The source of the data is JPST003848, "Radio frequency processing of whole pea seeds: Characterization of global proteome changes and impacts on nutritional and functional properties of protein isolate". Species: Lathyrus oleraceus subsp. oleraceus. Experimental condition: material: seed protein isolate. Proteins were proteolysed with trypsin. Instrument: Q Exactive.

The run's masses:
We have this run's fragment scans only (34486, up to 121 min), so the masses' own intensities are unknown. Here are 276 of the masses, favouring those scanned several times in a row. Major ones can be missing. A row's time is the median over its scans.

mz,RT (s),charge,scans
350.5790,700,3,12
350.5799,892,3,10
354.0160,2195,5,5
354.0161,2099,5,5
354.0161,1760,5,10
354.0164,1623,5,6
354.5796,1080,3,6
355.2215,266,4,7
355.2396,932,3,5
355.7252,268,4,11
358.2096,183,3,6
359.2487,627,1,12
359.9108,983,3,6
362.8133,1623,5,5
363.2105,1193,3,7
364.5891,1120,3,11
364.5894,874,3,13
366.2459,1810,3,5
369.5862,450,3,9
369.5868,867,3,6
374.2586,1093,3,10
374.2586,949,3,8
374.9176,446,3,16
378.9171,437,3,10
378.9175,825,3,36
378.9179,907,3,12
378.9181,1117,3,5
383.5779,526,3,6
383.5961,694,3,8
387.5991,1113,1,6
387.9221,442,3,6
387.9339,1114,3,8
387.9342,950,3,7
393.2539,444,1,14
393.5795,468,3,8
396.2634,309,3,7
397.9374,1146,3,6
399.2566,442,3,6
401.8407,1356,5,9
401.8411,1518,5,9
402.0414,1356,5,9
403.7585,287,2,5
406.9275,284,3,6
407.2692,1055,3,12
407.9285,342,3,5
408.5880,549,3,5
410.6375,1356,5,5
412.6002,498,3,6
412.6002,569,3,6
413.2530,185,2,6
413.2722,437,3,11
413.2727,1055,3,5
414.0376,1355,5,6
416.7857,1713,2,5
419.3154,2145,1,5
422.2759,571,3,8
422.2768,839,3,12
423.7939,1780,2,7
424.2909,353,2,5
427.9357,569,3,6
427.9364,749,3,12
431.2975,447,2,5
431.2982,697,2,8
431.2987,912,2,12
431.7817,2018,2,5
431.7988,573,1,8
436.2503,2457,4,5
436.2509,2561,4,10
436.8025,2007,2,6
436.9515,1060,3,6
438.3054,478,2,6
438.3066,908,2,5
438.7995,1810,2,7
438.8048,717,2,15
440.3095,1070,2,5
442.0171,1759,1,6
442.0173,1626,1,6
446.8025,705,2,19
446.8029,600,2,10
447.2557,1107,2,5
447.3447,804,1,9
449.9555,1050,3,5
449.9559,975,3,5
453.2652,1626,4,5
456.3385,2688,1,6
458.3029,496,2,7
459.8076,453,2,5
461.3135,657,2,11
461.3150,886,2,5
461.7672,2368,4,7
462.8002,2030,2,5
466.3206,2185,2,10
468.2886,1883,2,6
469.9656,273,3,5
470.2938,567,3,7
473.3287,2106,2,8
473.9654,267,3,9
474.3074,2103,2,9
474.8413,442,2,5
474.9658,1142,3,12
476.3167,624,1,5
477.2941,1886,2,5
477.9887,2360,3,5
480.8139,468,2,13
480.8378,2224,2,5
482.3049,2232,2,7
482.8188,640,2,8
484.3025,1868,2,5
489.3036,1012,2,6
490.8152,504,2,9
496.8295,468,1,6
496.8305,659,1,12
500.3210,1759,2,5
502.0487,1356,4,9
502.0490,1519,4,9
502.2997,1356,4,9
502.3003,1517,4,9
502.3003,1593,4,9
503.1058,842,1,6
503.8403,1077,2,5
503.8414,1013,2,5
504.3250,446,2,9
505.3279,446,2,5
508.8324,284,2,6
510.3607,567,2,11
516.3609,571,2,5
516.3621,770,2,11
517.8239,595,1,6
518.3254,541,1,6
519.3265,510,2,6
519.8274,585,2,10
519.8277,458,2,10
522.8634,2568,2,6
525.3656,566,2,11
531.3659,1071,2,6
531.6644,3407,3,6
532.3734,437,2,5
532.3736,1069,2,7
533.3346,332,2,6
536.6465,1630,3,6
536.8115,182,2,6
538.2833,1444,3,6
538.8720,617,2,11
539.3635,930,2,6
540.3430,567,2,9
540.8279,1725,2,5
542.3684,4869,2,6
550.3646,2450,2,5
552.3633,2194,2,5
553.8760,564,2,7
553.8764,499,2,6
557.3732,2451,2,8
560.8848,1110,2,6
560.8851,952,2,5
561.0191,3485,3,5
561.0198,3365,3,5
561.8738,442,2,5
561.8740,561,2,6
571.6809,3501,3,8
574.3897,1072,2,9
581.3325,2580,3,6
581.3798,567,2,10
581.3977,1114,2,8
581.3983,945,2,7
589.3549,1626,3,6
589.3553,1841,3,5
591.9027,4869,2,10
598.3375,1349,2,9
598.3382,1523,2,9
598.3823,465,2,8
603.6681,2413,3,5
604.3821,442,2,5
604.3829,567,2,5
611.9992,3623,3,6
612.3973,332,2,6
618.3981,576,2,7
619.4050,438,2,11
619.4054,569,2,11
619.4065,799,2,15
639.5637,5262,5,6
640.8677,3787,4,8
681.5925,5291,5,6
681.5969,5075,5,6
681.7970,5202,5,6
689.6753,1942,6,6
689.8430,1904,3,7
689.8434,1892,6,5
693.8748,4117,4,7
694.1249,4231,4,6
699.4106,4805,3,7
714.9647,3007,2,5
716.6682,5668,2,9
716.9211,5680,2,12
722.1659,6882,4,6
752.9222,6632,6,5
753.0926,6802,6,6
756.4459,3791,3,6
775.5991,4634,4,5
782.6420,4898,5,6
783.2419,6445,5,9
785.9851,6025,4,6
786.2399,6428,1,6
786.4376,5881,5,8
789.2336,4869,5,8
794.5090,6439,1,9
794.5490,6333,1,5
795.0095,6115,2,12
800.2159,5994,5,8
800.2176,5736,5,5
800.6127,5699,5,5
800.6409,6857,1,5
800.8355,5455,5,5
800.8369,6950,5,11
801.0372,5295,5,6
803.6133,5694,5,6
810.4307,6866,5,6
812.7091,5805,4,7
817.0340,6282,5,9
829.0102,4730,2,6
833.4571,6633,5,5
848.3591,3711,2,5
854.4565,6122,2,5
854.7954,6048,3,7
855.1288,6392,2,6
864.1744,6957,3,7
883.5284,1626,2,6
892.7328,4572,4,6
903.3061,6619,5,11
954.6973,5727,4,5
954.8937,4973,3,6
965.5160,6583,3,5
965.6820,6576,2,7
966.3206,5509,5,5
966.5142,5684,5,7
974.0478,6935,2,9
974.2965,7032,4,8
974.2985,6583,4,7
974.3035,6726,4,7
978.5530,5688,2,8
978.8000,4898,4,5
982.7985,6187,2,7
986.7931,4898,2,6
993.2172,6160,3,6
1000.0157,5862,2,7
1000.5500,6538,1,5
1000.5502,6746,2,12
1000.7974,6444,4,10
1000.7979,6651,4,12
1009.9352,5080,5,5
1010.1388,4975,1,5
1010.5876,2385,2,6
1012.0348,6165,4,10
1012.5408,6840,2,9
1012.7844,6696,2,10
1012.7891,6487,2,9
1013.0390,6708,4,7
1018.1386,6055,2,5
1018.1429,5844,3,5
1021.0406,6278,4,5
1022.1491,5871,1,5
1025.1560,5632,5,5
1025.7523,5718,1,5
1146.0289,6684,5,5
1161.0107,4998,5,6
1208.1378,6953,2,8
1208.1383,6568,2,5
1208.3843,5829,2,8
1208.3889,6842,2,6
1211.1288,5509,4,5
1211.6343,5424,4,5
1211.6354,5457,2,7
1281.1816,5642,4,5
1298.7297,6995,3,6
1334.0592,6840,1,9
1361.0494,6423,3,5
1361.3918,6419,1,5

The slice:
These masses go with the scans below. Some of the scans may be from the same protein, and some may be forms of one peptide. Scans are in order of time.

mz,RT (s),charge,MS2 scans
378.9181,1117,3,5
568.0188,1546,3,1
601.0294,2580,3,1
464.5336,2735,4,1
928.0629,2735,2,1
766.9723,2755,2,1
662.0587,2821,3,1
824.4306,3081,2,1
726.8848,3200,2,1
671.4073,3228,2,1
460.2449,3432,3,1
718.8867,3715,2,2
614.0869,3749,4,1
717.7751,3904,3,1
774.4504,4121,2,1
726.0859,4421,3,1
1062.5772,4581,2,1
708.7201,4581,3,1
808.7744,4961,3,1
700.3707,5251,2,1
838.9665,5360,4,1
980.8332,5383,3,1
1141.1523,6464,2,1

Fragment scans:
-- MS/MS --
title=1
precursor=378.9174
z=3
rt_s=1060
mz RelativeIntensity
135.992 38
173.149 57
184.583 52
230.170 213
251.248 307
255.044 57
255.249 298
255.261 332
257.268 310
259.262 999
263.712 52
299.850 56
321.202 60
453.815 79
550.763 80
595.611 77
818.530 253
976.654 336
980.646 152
First choice: unidentified

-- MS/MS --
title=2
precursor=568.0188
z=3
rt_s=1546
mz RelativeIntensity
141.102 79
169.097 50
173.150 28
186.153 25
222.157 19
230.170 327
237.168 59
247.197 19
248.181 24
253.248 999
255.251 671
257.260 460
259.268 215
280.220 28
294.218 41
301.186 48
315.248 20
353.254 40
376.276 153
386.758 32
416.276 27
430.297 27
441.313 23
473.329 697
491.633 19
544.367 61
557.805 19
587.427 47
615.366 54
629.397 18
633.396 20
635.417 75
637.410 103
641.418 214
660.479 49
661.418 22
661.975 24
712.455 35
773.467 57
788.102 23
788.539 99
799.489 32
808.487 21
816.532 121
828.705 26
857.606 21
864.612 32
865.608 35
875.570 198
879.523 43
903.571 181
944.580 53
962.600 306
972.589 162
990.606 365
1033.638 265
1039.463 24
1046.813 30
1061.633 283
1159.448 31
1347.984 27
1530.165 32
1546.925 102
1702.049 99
First choice: [+229.1629]-K[+229.1629]TQSSAPAPK[+229.1629]
ID confidence: almost certain, 99%
Other contenders: none in contention
Matched peaks: cleaved tag = 230.170; y2(2+) = 237.168; b1(2+) = 294.218; y1 = 376.276; y2 = 473.329; y3 = 544.367; b1 = 587.427; b8(2+) = 615.366; y4 = 641.418; a2 = 660.479; y5 = 712.455; a3 = 788.539; y6 = 799.489; b3 = 816.532; a4 = 875.570; b4 = 903.571; a5 = 962.600; b5-H2O = 972.589; b5 = 990.606; a6 = 1033.638; b6 = 1061.633; parent = 1702.049

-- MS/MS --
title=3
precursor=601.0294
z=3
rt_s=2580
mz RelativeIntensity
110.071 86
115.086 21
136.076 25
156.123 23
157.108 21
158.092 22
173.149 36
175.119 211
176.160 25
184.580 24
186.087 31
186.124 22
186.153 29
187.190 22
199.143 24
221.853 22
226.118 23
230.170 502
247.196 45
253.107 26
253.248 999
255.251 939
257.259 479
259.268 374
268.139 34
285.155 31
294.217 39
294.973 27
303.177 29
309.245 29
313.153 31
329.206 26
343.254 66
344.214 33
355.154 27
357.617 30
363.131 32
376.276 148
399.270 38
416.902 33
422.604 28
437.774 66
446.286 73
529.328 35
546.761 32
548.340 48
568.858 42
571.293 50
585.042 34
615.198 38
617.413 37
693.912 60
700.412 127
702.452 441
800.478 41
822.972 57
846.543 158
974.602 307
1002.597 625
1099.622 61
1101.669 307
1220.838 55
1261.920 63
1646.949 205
First choice: [+229.1629]-K[+229.1629]DATQVVANLQR
ID confidence: almost certain, 99%
Other contenders: none in contention
Matched peaks: y1-H2O = 157.108; y1-NH3 = 158.092; y1 = 175.119; cleaved tag = 230.170; VAN internal = 285.155; b1(2+) = 294.217; y2 = 303.177; b4(2+) = 437.774; y6 = 700.412; b2 = 702.452; a5 = 974.602; b5 = 1002.597; y10 = 1099.622; b6 = 1101.669

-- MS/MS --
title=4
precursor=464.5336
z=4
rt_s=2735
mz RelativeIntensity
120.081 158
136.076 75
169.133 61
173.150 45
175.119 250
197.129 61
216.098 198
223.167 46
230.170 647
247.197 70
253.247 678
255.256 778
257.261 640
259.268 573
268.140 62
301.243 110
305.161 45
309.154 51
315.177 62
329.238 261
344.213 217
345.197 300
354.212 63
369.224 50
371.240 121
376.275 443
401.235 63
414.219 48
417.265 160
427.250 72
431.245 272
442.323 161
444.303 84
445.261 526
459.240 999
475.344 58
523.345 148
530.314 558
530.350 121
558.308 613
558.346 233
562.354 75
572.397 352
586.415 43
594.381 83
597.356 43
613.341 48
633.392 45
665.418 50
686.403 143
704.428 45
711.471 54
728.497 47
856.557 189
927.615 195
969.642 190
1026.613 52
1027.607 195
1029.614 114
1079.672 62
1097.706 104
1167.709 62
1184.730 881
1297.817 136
First choice: [+229.1629]-DNVISQIQRPVK[+229.1629]
ID confidence: almost certain, 99%
Other contenders: none in contention
Matched peaks: cleaved tag = 230.170; b1 = 345.197; y1 = 376.275; a2 = 431.245; b2 = 459.240; y2 = 475.344; a3 = 530.314; b3 = 558.308; y3 = 572.397; y4-NH3 = 711.471; y4 = 728.497; y5 = 856.557; y6 = 969.642; y7 = 1097.706; y8-NH3 = 1167.709; y8 = 1184.730; y9 = 1297.817

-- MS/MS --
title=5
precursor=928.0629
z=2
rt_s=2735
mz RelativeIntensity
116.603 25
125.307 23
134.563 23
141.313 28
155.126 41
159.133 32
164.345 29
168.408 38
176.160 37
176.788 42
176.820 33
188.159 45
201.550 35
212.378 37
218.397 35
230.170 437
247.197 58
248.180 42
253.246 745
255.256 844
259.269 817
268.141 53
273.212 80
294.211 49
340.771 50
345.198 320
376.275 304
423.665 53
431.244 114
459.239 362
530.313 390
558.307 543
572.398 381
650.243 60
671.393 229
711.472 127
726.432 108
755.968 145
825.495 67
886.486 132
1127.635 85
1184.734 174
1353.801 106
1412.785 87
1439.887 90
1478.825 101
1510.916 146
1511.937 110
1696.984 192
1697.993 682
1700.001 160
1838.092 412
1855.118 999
Same neutral mass as scan 4, at another charge and at about the same time. Recurring here: scan 4's b1, b2, b3, y1, y3 and y8.
First choice: [+229.1629]-DNVISQIQRPVK[+229.1629]
ID confidence: almost certain, 99%
Other contenders: none in contention
Matched peaks: cleaved tag = 230.170; b1 = 345.198; y1 = 376.275; a2 = 431.244; b2 = 459.239; a3 = 530.313; b3 = 558.307; y3 = 572.398; b4 = 671.393; y4-NH3 = 711.472; y11(2+) = 755.968; b6 = 886.486; b8 = 1127.635; y8 = 1184.734; y11 = 1510.916; parent = 1855.118

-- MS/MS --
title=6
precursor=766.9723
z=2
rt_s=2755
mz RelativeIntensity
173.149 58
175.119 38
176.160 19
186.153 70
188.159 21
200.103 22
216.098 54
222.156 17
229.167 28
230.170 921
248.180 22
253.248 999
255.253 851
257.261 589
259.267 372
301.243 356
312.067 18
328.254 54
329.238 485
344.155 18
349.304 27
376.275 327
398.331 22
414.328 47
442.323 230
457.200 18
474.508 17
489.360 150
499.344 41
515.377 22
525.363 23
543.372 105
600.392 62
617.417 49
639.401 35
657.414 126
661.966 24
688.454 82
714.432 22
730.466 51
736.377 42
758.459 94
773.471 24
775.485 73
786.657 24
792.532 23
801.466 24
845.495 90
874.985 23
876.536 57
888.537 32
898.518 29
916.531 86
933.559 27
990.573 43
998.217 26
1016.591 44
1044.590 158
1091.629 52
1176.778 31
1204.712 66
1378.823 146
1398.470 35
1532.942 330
First choice: [+229.1629]-VLTNTSAQIK[+229.1629]
ID confidence: almost certain, 99%
Other contenders: none in contention
Matched peaks: cleaved tag = 230.170; a1 = 301.243; b1 = 329.238; y1 = 376.275; a2 = 414.328; b2 = 442.323; y2 = 489.360; a3 = 515.377; b3-H2O = 525.363; b3 = 543.372; y3-NH3 = 600.392; y3 = 617.417; b4-H2O = 639.401; b4 = 657.414; y4 = 688.454; a5 = 730.466; b5 = 758.459; y5 = 775.485; b6 = 845.495; y6 = 876.536; a7 = 888.537; b7-H2O = 898.518; b7 = 916.531; y7 = 990.573; a8 = 1016.591; b8 = 1044.590; y8 = 1091.629; y9 = 1204.712; parent = 1532.942

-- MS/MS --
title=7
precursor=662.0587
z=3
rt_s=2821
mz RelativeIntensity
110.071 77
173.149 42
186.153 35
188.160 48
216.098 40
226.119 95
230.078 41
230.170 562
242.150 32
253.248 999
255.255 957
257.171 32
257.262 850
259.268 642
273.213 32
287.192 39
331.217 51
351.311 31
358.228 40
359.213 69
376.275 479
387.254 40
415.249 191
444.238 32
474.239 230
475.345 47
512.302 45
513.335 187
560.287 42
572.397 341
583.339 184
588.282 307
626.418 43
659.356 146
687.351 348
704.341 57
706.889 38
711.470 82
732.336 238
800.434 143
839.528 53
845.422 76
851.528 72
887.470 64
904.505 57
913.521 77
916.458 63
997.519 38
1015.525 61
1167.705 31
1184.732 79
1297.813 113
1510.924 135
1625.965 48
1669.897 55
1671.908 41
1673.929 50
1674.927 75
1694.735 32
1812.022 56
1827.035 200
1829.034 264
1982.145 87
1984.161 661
Compared with scan 5, the neutral mass is about 129.04 Da heavier. Recurring here: that scan's y1, y3, y8 and y11. Shifted by that mass: that scan's b1 to 474.239 (b2 here), b2 to 588.282 (b3 here), b3 to 687.351 (b4 here), b4 to 800.434 (b5 here), b6 to 1015.525 (b7 here).
First choice: [+229.1629]-EDNVISQIQRPVK[+229.1629]
ID confidence: almost certain, 99%
Other contenders: none in contention
Matched peaks: cleaved tag = 230.170; a1 = 331.217; b1 = 359.213; y1 = 376.275; b2 = 474.239; y2 = 475.345; a3 = 560.287; y3 = 572.397; b3 = 588.282; a4 = 659.356; b4 = 687.351; b10(2+) = 706.889; y4-NH3 = 711.470; b5 = 800.434; y5-NH3 = 839.528; b6 = 887.470; b7-H2O = 997.519; b7 = 1015.525; y8-NH3 = 1167.705; y8 = 1184.732; y9 = 1297.813; y11 = 1510.924; y12 = 1625.965; parent = 1984.161

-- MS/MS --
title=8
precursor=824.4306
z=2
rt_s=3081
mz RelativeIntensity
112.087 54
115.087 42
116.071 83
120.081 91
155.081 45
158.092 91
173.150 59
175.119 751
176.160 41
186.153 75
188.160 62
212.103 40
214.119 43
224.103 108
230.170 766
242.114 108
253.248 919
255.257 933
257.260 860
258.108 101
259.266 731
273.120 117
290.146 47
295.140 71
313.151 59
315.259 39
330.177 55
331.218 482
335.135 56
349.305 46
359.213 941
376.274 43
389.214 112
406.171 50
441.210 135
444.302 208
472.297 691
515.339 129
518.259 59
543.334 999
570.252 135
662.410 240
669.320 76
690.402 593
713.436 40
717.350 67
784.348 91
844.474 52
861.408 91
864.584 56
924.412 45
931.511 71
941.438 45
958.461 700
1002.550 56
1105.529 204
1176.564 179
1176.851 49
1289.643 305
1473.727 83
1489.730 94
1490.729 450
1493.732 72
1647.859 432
First choice: [+229.1629]-ELAFPGSAQEVDR
ID confidence: almost certain, 99%
Other contenders: none in contention
Matched peaks: imm. R-NH3 = 112.087; imm. F = 120.081; PG internal = 155.081; y1-NH3 = 158.092; y1 = 175.119; PGS-H2O internal = 224.103; cleaved tag = 230.170; PGS internal = 242.114; QE internal = 258.108; y2-NH3 = 273.120; y2 = 290.146; PGSA internal = 313.151; a1 = 331.218; b1 = 359.213; y3 = 389.214; PGSAQ internal = 441.210; a2 = 444.302; b2 = 472.297; a3 = 515.339; y4 = 518.259; b3 = 543.334; PGSAQE internal = 570.252; a4 = 662.410; b4 = 690.402; y6 = 717.350; b6 = 844.474; y8 = 861.408; b7 = 931.511; y9-NH3 = 941.438; y9 = 958.461; b8 = 1002.550; y10 = 1105.529; y11 = 1176.564; y12 = 1289.643; b12 = 1473.727; parent = 1647.859

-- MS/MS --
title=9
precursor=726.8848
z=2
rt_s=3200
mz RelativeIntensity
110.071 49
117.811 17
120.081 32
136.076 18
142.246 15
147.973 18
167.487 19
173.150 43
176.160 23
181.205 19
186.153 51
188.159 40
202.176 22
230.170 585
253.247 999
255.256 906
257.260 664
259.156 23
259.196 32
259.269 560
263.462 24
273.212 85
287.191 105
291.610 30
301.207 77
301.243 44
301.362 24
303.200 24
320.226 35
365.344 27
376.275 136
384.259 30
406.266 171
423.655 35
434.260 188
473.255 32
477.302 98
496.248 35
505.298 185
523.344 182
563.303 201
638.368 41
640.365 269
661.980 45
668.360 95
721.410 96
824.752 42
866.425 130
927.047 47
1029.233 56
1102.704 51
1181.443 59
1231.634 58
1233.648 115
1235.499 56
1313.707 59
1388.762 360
First choice: [+229.1629]-GFAYM[+15.9949]DFK[+229.1629]
ID confidence: almost certain, 99%
Other contenders: none in contention
Matched peaks: imm. F = 120.081; imm. Y = 136.076; cleaved tag = 230.170; a1 = 259.196; b1 = 287.191; y1 = 376.275; a2 = 406.266; b2 = 434.260; a3 = 477.302; b3 = 505.298; y2 = 523.344; y3 = 638.368; a4 = 640.365; b4 = 668.360; y4-CH4SO = 721.410; b6-CH4SO = 866.425

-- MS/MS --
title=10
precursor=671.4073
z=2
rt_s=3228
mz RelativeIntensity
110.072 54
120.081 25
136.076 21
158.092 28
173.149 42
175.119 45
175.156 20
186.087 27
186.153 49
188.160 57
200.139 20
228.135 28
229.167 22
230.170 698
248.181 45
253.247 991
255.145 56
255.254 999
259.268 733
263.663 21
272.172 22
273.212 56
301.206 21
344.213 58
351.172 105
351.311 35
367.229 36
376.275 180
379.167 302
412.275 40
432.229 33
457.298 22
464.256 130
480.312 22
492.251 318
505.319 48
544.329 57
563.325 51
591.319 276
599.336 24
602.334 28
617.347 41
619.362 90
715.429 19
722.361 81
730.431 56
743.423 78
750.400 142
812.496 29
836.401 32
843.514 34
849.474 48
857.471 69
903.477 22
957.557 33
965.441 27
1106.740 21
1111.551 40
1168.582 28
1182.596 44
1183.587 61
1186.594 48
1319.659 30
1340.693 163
First choice: [+229.1629]-NSVSIINLPR
ID confidence: highly likely, 90%
Other contenders: none in contention
Matched peaks: y1-NH3 = 158.092; y1 = 175.119; cleaved tag = 230.170; y2-NH3 = 255.145; y2 = 272.172; b1 = 344.213; b4-H2O = 599.336; b4 = 617.347; b5 = 730.431; y7 = 812.496; b6 = 843.514; b7 = 957.557

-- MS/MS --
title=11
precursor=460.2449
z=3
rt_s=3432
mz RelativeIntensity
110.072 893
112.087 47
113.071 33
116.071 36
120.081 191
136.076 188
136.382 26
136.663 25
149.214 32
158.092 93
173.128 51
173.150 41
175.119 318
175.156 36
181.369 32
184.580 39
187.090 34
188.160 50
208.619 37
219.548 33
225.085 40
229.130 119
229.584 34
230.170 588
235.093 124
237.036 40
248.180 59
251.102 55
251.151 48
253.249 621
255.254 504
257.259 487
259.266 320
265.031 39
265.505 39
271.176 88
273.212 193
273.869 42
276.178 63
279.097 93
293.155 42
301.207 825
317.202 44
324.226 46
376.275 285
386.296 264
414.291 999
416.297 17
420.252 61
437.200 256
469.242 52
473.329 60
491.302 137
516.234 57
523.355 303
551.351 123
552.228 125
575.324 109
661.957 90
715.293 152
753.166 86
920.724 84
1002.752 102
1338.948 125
First choice: [+229.1629]-ALHLYDC[+45.9877]LR
ID confidence: highly likely, 90%
Other contenders: none in contention
Matched peaks: imm. H = 110.072; imm. R-NH3 = 112.087; imm. Y = 136.076; y1-NH3 = 158.092; y1 = 175.119; cleaved tag = 230.170; DC[+45.9877]-CO internal = 237.036; YD-CO internal = 251.102; LH internal = 251.151; DC[+45.9877] internal = 265.031; y2-NH3 = 271.176; a1 = 273.212; b3(2+) = 276.178; YD internal = 279.097; b1 = 301.207; a2 = 386.296; b2 = 414.291; y3 = 437.200; a3 = 523.355; b3 = 551.351; y4 = 552.228; y5 = 715.293

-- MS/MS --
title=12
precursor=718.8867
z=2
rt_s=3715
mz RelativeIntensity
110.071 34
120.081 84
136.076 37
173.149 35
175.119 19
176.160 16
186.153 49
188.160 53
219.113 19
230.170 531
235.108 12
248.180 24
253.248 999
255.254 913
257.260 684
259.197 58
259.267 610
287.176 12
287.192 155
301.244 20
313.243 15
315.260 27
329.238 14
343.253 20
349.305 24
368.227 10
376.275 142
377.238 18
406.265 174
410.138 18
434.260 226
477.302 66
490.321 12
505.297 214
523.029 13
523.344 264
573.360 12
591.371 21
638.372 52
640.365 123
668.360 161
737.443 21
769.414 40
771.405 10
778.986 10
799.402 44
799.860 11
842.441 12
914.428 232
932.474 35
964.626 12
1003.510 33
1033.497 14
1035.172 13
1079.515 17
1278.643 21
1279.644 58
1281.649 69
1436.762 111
Against scan 9, the neutral mass is about 16.00 Da lighter. The peaks in common include scan 9's b1, b2, b3, b4, y1, y2 and y3.
First choice: [+229.1629]-GFAYMDFK[+229.1629]
ID confidence: almost certain, 99%
Other contenders: none in contention
Matched peaks: imm. F = 120.081; imm. Y = 136.076; cleaved tag = 230.170; a1 = 259.197; b1 = 287.192; y1 = 376.275; a2 = 406.265; YMD internal = 410.138; b2 = 434.260; a3 = 477.302; b3 = 505.297; y2 = 523.344; y3 = 638.372; a4 = 640.365; b4 = 668.360; y4 = 769.414; a5 = 771.405; b5 = 799.402; b6 = 914.428; y5 = 932.474; y6 = 1003.510; parent = 1436.762

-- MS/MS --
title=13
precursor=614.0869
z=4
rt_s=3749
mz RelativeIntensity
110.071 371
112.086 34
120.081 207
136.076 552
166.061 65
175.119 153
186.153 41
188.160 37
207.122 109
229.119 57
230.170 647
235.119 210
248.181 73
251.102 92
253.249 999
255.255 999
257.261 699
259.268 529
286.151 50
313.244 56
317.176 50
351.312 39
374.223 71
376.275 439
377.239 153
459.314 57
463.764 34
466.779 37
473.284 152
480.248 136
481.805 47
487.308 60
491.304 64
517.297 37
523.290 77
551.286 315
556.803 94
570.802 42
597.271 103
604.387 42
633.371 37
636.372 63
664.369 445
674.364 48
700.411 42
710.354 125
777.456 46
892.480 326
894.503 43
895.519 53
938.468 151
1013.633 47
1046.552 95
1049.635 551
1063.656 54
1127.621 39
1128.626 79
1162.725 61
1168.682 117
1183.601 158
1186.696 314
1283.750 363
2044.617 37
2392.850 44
First choice: [+229.1629]-GSLPSNFNHLSELQNLGLQR
ID confidence: about even, 60%
Other contenders: anything else [about even, 40%]
Matched peaks: imm. H = 110.071; imm. R-NH3 = 112.086; imm. F = 120.081; y1 = 175.119; cleaved tag = 230.170; y2-NH3 = 286.151; b2 = 374.223; a3 = 459.314; y4 = 473.284; b3 = 487.308; y10-NH3(2+) = 570.802; y6 = 700.411; b8 = 1046.552; b9 = 1183.601

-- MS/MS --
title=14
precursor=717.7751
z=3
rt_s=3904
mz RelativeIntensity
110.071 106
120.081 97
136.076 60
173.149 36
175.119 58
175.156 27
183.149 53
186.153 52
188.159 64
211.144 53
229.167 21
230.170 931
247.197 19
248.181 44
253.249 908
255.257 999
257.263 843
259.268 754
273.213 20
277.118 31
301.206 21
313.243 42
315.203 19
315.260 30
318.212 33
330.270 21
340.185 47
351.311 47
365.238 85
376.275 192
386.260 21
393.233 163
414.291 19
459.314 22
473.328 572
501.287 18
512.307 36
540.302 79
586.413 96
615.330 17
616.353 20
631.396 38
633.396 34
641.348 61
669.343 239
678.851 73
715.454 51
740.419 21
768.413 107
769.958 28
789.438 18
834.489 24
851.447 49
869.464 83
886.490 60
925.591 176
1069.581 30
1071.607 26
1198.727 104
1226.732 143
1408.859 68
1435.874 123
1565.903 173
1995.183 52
First choice: [+229.1629]-YFEVTK[+229.1629]PIELPK[+229.1629]
ID confidence: almost certain, 99%
Other contenders: none in contention
Matched peaks: imm. F = 120.081; imm. Y = 136.076; cleaved tag = 230.170; PIE internal = 340.185; a1 = 365.238; y1 = 376.275; b1 = 393.233; y2 = 473.328; a2 = 512.307; b2 = 540.302; y3 = 586.413; a3 = 641.348; b3 = 669.343; y4 = 715.454; a4 = 740.419; b4 = 768.413; b5-H2O = 851.447; b5 = 869.464; y6 = 925.591; b9 = 1565.903

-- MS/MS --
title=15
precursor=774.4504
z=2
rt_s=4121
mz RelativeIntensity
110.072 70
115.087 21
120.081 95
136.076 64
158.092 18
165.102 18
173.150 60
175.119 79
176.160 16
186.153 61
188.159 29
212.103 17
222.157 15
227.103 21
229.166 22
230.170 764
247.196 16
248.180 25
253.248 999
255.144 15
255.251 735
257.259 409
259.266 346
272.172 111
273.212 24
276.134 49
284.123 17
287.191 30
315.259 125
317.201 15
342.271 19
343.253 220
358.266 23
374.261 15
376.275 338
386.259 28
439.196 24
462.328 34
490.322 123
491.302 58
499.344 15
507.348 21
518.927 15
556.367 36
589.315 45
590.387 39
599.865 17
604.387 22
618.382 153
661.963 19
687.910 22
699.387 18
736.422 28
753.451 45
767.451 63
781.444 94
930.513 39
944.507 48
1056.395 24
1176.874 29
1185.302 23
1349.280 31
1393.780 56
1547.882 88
First choice: [+229.1629]-LFQYYLDK[+229.1629]
ID confidence: almost certain, 99%
Other contenders: none in contention
Matched peaks: imm. F = 120.081; imm. Y = 136.076; cleaved tag = 230.170; a1 = 315.259; b1 = 343.253; y1-H2O = 358.266; y1 = 376.275; FQY internal = 439.196; a2 = 462.328; b2 = 490.322; y2 = 491.302; a3 = 590.387; y3 = 604.387; b3 = 618.382; a4 = 753.451; y4 = 767.451; b4 = 781.444; y5 = 930.513; b5 = 944.507; parent = 1547.882

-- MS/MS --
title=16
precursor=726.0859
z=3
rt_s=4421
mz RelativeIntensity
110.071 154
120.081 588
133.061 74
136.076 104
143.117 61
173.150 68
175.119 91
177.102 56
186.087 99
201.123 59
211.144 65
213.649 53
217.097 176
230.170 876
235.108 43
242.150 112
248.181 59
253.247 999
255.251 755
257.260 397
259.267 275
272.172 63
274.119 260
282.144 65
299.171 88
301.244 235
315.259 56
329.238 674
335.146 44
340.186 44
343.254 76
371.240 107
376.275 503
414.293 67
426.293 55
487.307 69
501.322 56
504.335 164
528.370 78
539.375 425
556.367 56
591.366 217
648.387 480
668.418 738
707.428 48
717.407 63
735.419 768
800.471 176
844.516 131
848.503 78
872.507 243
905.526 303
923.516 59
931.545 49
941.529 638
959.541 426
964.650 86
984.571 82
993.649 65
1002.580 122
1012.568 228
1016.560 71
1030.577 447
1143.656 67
First choice: [+229.1629]-VPLEGFSALQGISGSQK[+229.1629]
ID confidence: almost certain, 99%
Other contenders: none in contention
Matched peaks: imm. F = 120.081; QG internal = 186.087; IS internal = 201.123; PL internal = 211.144; FS-H2O internal = 217.097; cleaved tag = 230.170; FS internal = 235.108; LQ internal = 242.150; LQG internal = 299.171; a1 = 301.244; b1 = 329.238; PLE internal = 340.186; y1 = 376.275; b2 = 426.293; y2-NH3 = 487.307; y2 = 504.335; b3 = 539.375; y3 = 591.366; y4 = 648.387; b4 = 668.418; b5-H2O = 707.428; y5-H2O = 717.407; y5 = 735.419; a6 = 844.516; y6 = 848.503; b6 = 872.507; y7 = 905.526; a7 = 931.545; b7-H2O = 941.529; b7 = 959.541; a8 = 1002.580; b8-H2O = 1012.568; y8-NH3 = 1016.560; b8 = 1030.577; b9 = 1143.656

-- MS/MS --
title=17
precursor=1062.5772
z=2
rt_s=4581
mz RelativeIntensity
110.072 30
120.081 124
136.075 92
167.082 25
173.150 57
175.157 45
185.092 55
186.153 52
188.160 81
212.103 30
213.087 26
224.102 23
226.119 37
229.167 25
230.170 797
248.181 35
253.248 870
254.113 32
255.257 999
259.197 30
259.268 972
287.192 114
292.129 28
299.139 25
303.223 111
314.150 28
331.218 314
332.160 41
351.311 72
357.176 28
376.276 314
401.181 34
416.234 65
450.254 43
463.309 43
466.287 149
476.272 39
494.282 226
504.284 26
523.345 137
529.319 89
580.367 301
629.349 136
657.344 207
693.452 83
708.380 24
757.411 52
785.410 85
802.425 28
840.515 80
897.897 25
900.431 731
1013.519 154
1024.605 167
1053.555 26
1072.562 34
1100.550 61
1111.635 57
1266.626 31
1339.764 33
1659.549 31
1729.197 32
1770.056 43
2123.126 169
First choice: [+229.1629]-TYYQDISPSFLGFK[+229.1629]
ID confidence: almost certain, 99%
Other contenders: none in contention
Matched peaks: imm. F = 120.081; imm. Y = 136.075; SP-H2O internal = 167.082; SP internal = 185.092; cleaved tag = 230.170; YQ internal = 292.129; a1 = 303.223; PSF-H2O internal = 314.150; b1 = 331.218; PSF internal = 332.160; QDI internal = 357.176; y1 = 376.276; a2 = 466.287; b2-H2O = 476.272; b2 = 494.282; y2 = 523.345; y3 = 580.367; a3 = 629.349; b3 = 657.344; y4 = 693.452; a4 = 757.411; b4 = 785.410; y5 = 840.515; b5 = 900.431; b6 = 1013.519; y7 = 1024.605; b7 = 1100.550; y8 = 1111.635; b9-H2O = 1266.626; y10 = 1339.764

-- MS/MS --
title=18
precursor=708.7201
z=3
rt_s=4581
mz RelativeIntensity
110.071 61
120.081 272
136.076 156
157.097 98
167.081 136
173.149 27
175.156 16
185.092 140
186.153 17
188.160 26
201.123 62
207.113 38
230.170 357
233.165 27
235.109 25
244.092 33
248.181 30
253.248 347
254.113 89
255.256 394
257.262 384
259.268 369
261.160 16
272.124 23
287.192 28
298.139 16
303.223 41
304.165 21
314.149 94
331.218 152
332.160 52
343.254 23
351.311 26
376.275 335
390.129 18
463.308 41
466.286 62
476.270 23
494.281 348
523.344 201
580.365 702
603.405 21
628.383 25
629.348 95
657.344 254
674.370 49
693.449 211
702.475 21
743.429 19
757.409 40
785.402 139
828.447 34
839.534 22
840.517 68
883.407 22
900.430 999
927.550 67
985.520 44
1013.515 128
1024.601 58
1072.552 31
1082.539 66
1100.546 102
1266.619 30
The same neutral mass as scan 17, at another charge and at about the same time. The peaks in common include scan 17's b6, b7, y1, y2, y3, y4, y5 and y7.
First choice: [+229.1629]-TYYQDISPSFLGFK[+229.1629]
ID confidence: almost certain, 99%
Other contenders: none in contention
Matched peaks: imm. F = 120.081; imm. Y = 136.076; SP-CO internal = 157.097; SP-H2O internal = 167.081; SP internal = 185.092; IS internal = 201.123; SF-CO internal = 207.113; cleaved tag = 230.170; FL-CO internal = 233.165; SF internal = 235.109; QD internal = 244.092; SPS-H2O internal = 254.113; FL internal = 261.160; SPS internal = 272.124; a1 = 303.223; PSF-H2O internal = 314.149; b1 = 331.218; PSF internal = 332.160; y1 = 376.275; a2 = 466.286; b2-H2O = 476.270; b2 = 494.281; y2 = 523.344; y3 = 580.365; a3 = 629.348; b3 = 657.344; y4 = 693.449; a4 = 757.409; b4 = 785.402; y5 = 840.517; b5-NH3 = 883.407; b5 = 900.430; y6 = 927.550; a6 = 985.520; b6 = 1013.515; y7 = 1024.601; a7 = 1072.552; b7-H2O = 1082.539; b7 = 1100.546; b9-H2O = 1266.619

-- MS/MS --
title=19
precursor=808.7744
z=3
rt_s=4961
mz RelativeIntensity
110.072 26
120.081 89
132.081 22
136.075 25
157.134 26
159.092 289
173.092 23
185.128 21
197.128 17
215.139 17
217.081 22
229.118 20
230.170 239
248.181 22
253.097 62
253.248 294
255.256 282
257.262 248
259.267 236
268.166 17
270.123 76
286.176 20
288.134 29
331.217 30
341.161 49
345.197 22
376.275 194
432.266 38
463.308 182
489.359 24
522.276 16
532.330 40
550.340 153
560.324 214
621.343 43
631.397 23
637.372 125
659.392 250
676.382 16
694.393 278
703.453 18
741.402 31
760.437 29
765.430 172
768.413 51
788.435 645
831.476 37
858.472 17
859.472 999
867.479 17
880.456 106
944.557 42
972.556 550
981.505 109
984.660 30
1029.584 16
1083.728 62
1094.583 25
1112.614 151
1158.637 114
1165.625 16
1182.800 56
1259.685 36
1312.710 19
First choice: [+229.1629]-TTQVEAIWTALTDAGSSSK[+229.1629]
ID confidence: almost certain, 99%
Other contenders: none in contention
Matched peaks: AI-CO internal = 157.134; imm. W = 159.092; TA internal = 173.092; AI internal = 185.128; LT-H2O internal = 197.128; LT internal = 215.139; TD internal = 217.081; VE internal = 229.118; cleaved tag = 230.170; TAL-H2O internal = 268.166; WT-H2O internal = 270.123; TAL internal = 286.176; WT internal = 288.134; b1 = 331.217; y1 = 376.275; b2 = 432.266; y2 = 463.308; a3 = 532.330; y3 = 550.340; b3 = 560.324; a4 = 631.397; y4 = 637.372; b4 = 659.392; y5-H2O = 676.382; y5 = 694.393; a5 = 760.437; y6 = 765.430; b5 = 788.435; a6 = 831.476; b6 = 859.472; y7 = 880.456; a7 = 944.557; b7 = 972.556; y8 = 981.505; y9 = 1094.583; b8 = 1158.637; y10 = 1165.625; b9 = 1259.685; b10-H2O = 1312.710

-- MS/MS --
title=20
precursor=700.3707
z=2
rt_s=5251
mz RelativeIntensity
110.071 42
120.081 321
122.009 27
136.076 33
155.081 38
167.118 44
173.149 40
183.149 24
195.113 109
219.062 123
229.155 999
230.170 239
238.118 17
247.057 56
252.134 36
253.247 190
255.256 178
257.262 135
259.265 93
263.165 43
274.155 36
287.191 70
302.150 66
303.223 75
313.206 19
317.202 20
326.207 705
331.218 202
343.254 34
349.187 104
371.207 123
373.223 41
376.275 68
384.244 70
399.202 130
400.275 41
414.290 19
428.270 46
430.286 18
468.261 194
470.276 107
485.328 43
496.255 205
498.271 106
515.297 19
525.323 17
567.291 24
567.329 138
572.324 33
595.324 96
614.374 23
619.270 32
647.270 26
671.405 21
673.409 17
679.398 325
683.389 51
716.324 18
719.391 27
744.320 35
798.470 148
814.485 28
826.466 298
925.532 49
First choice: [+229.1629]-TPPPGFVC[+45.9877]PPL
ID confidence: highly likely, 90%
Other contenders: none in contention
Matched peaks: imm. F = 120.081; PG internal = 155.081; PP-CO internal = 167.118; PP internal = 195.113; C[+45.9877]P-CO internal = 219.062; y2 = 229.155; cleaved tag = 230.170; C[+45.9877]P internal = 247.057; PPG internal = 252.134; PGF internal = 302.150; a1 = 303.223; y3 = 326.207; b1 = 331.218; PPPG internal = 349.187; PPGF internal = 399.202; a2 = 400.275; b2 = 428.270; PPPGF internal = 496.255; PPGFV internal = 498.271; b3 = 525.323; PPPGFV internal = 595.324; PPGFVC[+45.9877] internal = 647.270; b5 = 679.398; a6 = 798.470; b6 = 826.466; b7 = 925.532

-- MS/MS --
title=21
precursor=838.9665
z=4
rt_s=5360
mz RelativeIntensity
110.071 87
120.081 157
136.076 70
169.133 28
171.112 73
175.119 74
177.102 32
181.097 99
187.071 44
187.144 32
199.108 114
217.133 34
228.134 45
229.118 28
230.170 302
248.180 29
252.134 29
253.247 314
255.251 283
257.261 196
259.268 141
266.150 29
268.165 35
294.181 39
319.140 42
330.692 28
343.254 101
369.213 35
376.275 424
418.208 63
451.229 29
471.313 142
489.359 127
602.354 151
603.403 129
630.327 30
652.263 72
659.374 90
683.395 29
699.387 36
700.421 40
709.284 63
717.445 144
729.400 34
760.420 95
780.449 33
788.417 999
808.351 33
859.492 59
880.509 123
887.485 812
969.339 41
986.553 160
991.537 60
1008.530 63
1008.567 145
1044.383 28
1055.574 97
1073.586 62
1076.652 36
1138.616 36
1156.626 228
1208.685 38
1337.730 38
First choice: [+229.1629]-LQMGEVVSTIPTIGFNVETVQYNNIK[+229.1629]
ID confidence: almost certain, 99%
Other contenders: none in contention
Matched peaks: imm. F = 120.081; imm. Y = 136.076; IG internal = 171.112; PT-H2O internal = 181.097; GE internal = 187.071; PT internal = 199.108; VQ internal = 228.134; EV internal = 229.118; cleaved tag = 230.170; GFN internal = 319.140; b1 = 343.254; PTIG internal = 369.213; y1 = 376.275; GFNV internal = 418.208; b2 = 471.313; y2 = 489.359; b3 = 602.354; y3 = 603.403; PTIGFN internal = 630.327; b4 = 659.374; y4-NH3 = 700.421; y4 = 717.445; a5 = 760.420; b5 = 788.417; a6 = 859.492; y5 = 880.509; b6 = 887.485; b7 = 986.553; y6-NH3 = 991.537; y6 = 1008.567; b8-H2O = 1055.574; b8 = 1073.586; b9-H2O = 1156.626; y8 = 1208.685; y9 = 1337.730

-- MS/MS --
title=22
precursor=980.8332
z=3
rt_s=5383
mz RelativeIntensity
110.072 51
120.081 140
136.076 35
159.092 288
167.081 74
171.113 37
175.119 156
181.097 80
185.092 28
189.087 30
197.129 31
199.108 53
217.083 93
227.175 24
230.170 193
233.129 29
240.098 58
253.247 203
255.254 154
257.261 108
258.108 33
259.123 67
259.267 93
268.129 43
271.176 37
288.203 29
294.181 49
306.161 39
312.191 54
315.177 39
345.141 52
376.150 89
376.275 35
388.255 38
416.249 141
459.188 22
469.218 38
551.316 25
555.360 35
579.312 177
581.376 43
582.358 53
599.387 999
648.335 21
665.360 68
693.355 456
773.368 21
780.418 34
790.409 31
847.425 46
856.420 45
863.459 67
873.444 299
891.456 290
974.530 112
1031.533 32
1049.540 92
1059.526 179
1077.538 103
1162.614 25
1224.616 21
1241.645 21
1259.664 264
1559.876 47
First choice: [+229.1629]-WYNPTWFSEQIPSTPYDPTILR
ID confidence: almost certain, 99%
Other contenders: none in contention
Matched peaks: imm. F = 120.081; imm. Y = 136.076; imm. W = 159.092; PS-H2O internal = 167.081; PT-CO internal = 171.113; y1 = 175.119; PT-H2O internal = 181.097; PS internal = 185.092; ST internal = 189.087; PT internal = 199.108; SE internal = 217.083; IL internal = 227.175; cleaved tag = 230.170; EQ-H2O internal = 240.098; EQ internal = 258.108; y2-NH3 = 271.176; y2 = 288.203; PTI-H2O internal = 294.181; PTI internal = 312.191; SEQ internal = 345.141; PYD internal = 376.150; a1 = 388.255; b1 = 416.249; a2 = 551.316; b2 = 579.312; y5-H2O = 581.376; y5-NH3 = 582.358; y5 = 599.387; a3 = 665.360; b3 = 693.355; b4 = 790.409; a5 = 863.459; b5-H2O = 873.444; b5 = 891.456; y8 = 974.530; a6 = 1049.540; b6-H2O = 1059.526; b6 = 1077.538; y10 = 1162.614; y11-H2O = 1241.645; y11 = 1259.664

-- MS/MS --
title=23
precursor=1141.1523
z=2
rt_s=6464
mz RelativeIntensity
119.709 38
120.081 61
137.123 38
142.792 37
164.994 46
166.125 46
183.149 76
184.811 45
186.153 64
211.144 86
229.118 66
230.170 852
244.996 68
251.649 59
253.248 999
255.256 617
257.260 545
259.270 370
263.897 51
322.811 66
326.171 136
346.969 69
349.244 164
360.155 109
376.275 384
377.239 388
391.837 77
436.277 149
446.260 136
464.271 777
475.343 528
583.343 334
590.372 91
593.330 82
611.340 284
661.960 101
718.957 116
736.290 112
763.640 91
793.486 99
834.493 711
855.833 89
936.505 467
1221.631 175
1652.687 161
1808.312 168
First choice: [+229.1629]-FSFPIDVADLLPFDVK[+229.1629]
ID confidence: almost certain, 99%
Other contenders: none in contention
Matched peaks: imm. F = 120.081; PI-CO internal = 183.149; PI internal = 211.144; ID internal = 229.118; cleaved tag = 230.170; PID internal = 326.171; a1 = 349.244; PFD internal = 360.155; y1 = 376.275; b1 = 377.239; a2 = 436.277; b2-H2O = 446.260; b2 = 464.271; y2 = 475.343; a3 = 583.343; y3 = 590.372; b3-H2O = 593.330; b3 = 611.340; y5 = 834.493; b6 = 936.505; b9 = 1221.631

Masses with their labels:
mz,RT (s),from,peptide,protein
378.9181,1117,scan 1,unlabelled,-
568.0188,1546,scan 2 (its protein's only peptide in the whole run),[+229.1629]-K[+229.1629]TQSSAPAPK[+229.1629],Histone H2A (A0A9D4X302) (rests on one peptide)
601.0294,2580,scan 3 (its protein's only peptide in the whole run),[+229.1629]-K[+229.1629]DATQVVANLQR,Uncharacterized protein (A0A9D5APK6) (rests on one peptide)
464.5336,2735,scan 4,[+229.1629]-DNVISQIQRPVK[+229.1629],Vicilin (P13918)
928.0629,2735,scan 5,[+229.1629]-DNVISQIQRPVK[+229.1629],Vicilin (P13918)
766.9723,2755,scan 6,[+229.1629]-VLTNTSAQIK[+229.1629],NADP-dependent oxidoreductase domain-containing protein (A0A9D4Y8Q0)
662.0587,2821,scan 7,[+229.1629]-EDNVISQIQRPVK[+229.1629],Vicilin (P13918)
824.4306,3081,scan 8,[+229.1629]-ELAFPGSAQEVDR,Vicilin (P13918)
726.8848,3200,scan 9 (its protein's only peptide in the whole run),[+229.1629]-GFAYM[+15.9949]DFK[+229.1629],RRM domain-containing protein (A0A9D4VQF2) (rests on one peptide)
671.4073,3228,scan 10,[+229.1629]-NSVSIINLPR,non-specific serine/threonine protein kinase (A0A9D4VUB7)
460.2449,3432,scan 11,[+229.1629]-ALHLYDC[+45.9877]LR,Asparagine synthetase [glutamine-hydrolyzing] (A0A9D5ACB3)
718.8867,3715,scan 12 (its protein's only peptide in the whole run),[+229.1629]-GFAYMDFK[+229.1629],RRM domain-containing protein (A0A9D4VQF2) (rests on one peptide)
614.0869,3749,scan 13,[+229.1629]-GSLPSNFNHLSELQNLGLQR (uncertain),"non-specific serine/threonine protein kinase (A0A9D4VUB7), if the peptide is right"
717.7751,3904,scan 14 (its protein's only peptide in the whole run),[+229.1629]-YFEVTK[+229.1629]PIELPK[+229.1629],Peptide-N4-(N-acetyl-beta-glucosaminyl)asparagine amidase A (A0A9D4W040) (rests on one peptide)
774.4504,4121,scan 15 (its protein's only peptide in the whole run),[+229.1629]-LFQYYLDK[+229.1629],Protein RER1 (A0A9D4ZZP1) (rests on one peptide)
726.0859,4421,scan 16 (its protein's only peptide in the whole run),[+229.1629]-VPLEGFSALQGISGSQK[+229.1629],HECT-type E3 ubiquitin transferase (A0A9D4YBI5) (rests on one peptide)
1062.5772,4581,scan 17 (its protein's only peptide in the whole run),[+229.1629]-TYYQDISPSFLGFK[+229.1629],Dirigent protein (A0A9D4XSX2) (rests on one peptide)
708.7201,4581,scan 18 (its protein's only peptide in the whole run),[+229.1629]-TYYQDISPSFLGFK[+229.1629],Dirigent protein (A0A9D4XSX2) (rests on one peptide)
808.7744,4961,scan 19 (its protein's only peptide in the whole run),[+229.1629]-TTQVEAIWTALTDAGSSSK[+229.1629],Uncharacterized protein (A0A9D5BIV8) (rests on one peptide)
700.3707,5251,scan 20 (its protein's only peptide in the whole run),[+229.1629]-TPPPGFVC[+45.9877]PPL,Bifunctional inhibitor/plant lipid transfer protein/seed storage helical domain-containing protein (A0A9D4XEM2) (rests on one peptide)
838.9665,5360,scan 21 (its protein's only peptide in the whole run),[+229.1629]-LQMGEVVSTIPTIGFNVETVQYNNIK[+229.1629],Arf GTPase arf1 (A0A9D4X564) (rests on one peptide)
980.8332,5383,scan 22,[+229.1629]-WYNPTWFSEQIPSTPYDPTILR,Asparagine synthetase [glutamine-hydrolyzing] (A0A9D5ACB3)
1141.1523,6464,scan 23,[+229.1629]-FSFPIDVADLLPFDVK[+229.1629],NADP-dependent oxidoreductase domain-containing protein (A0A9D4Y8Q0)

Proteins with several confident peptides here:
- Scans 4, 5, 7 and 8: 3 peptides of Vicilin (P13918). These scans cover residues 402-427 of its 459 residues.
- Scans 6 and 23: 2 peptides of NADP-dependent oxidoreductase domain-containing protein (KIW84_020077, A0A9D4Y8Q0). These scans cover residues 10-19 and 130-145 of its 314 residues.
- Scans 11 and 22: 2 peptides of Asparagine synthetase [glutamine-hydrolyzing] (KIW84_052709, A0A9D5ACB3). These scans cover residues 190-211 and 374-382 of its 570 residues.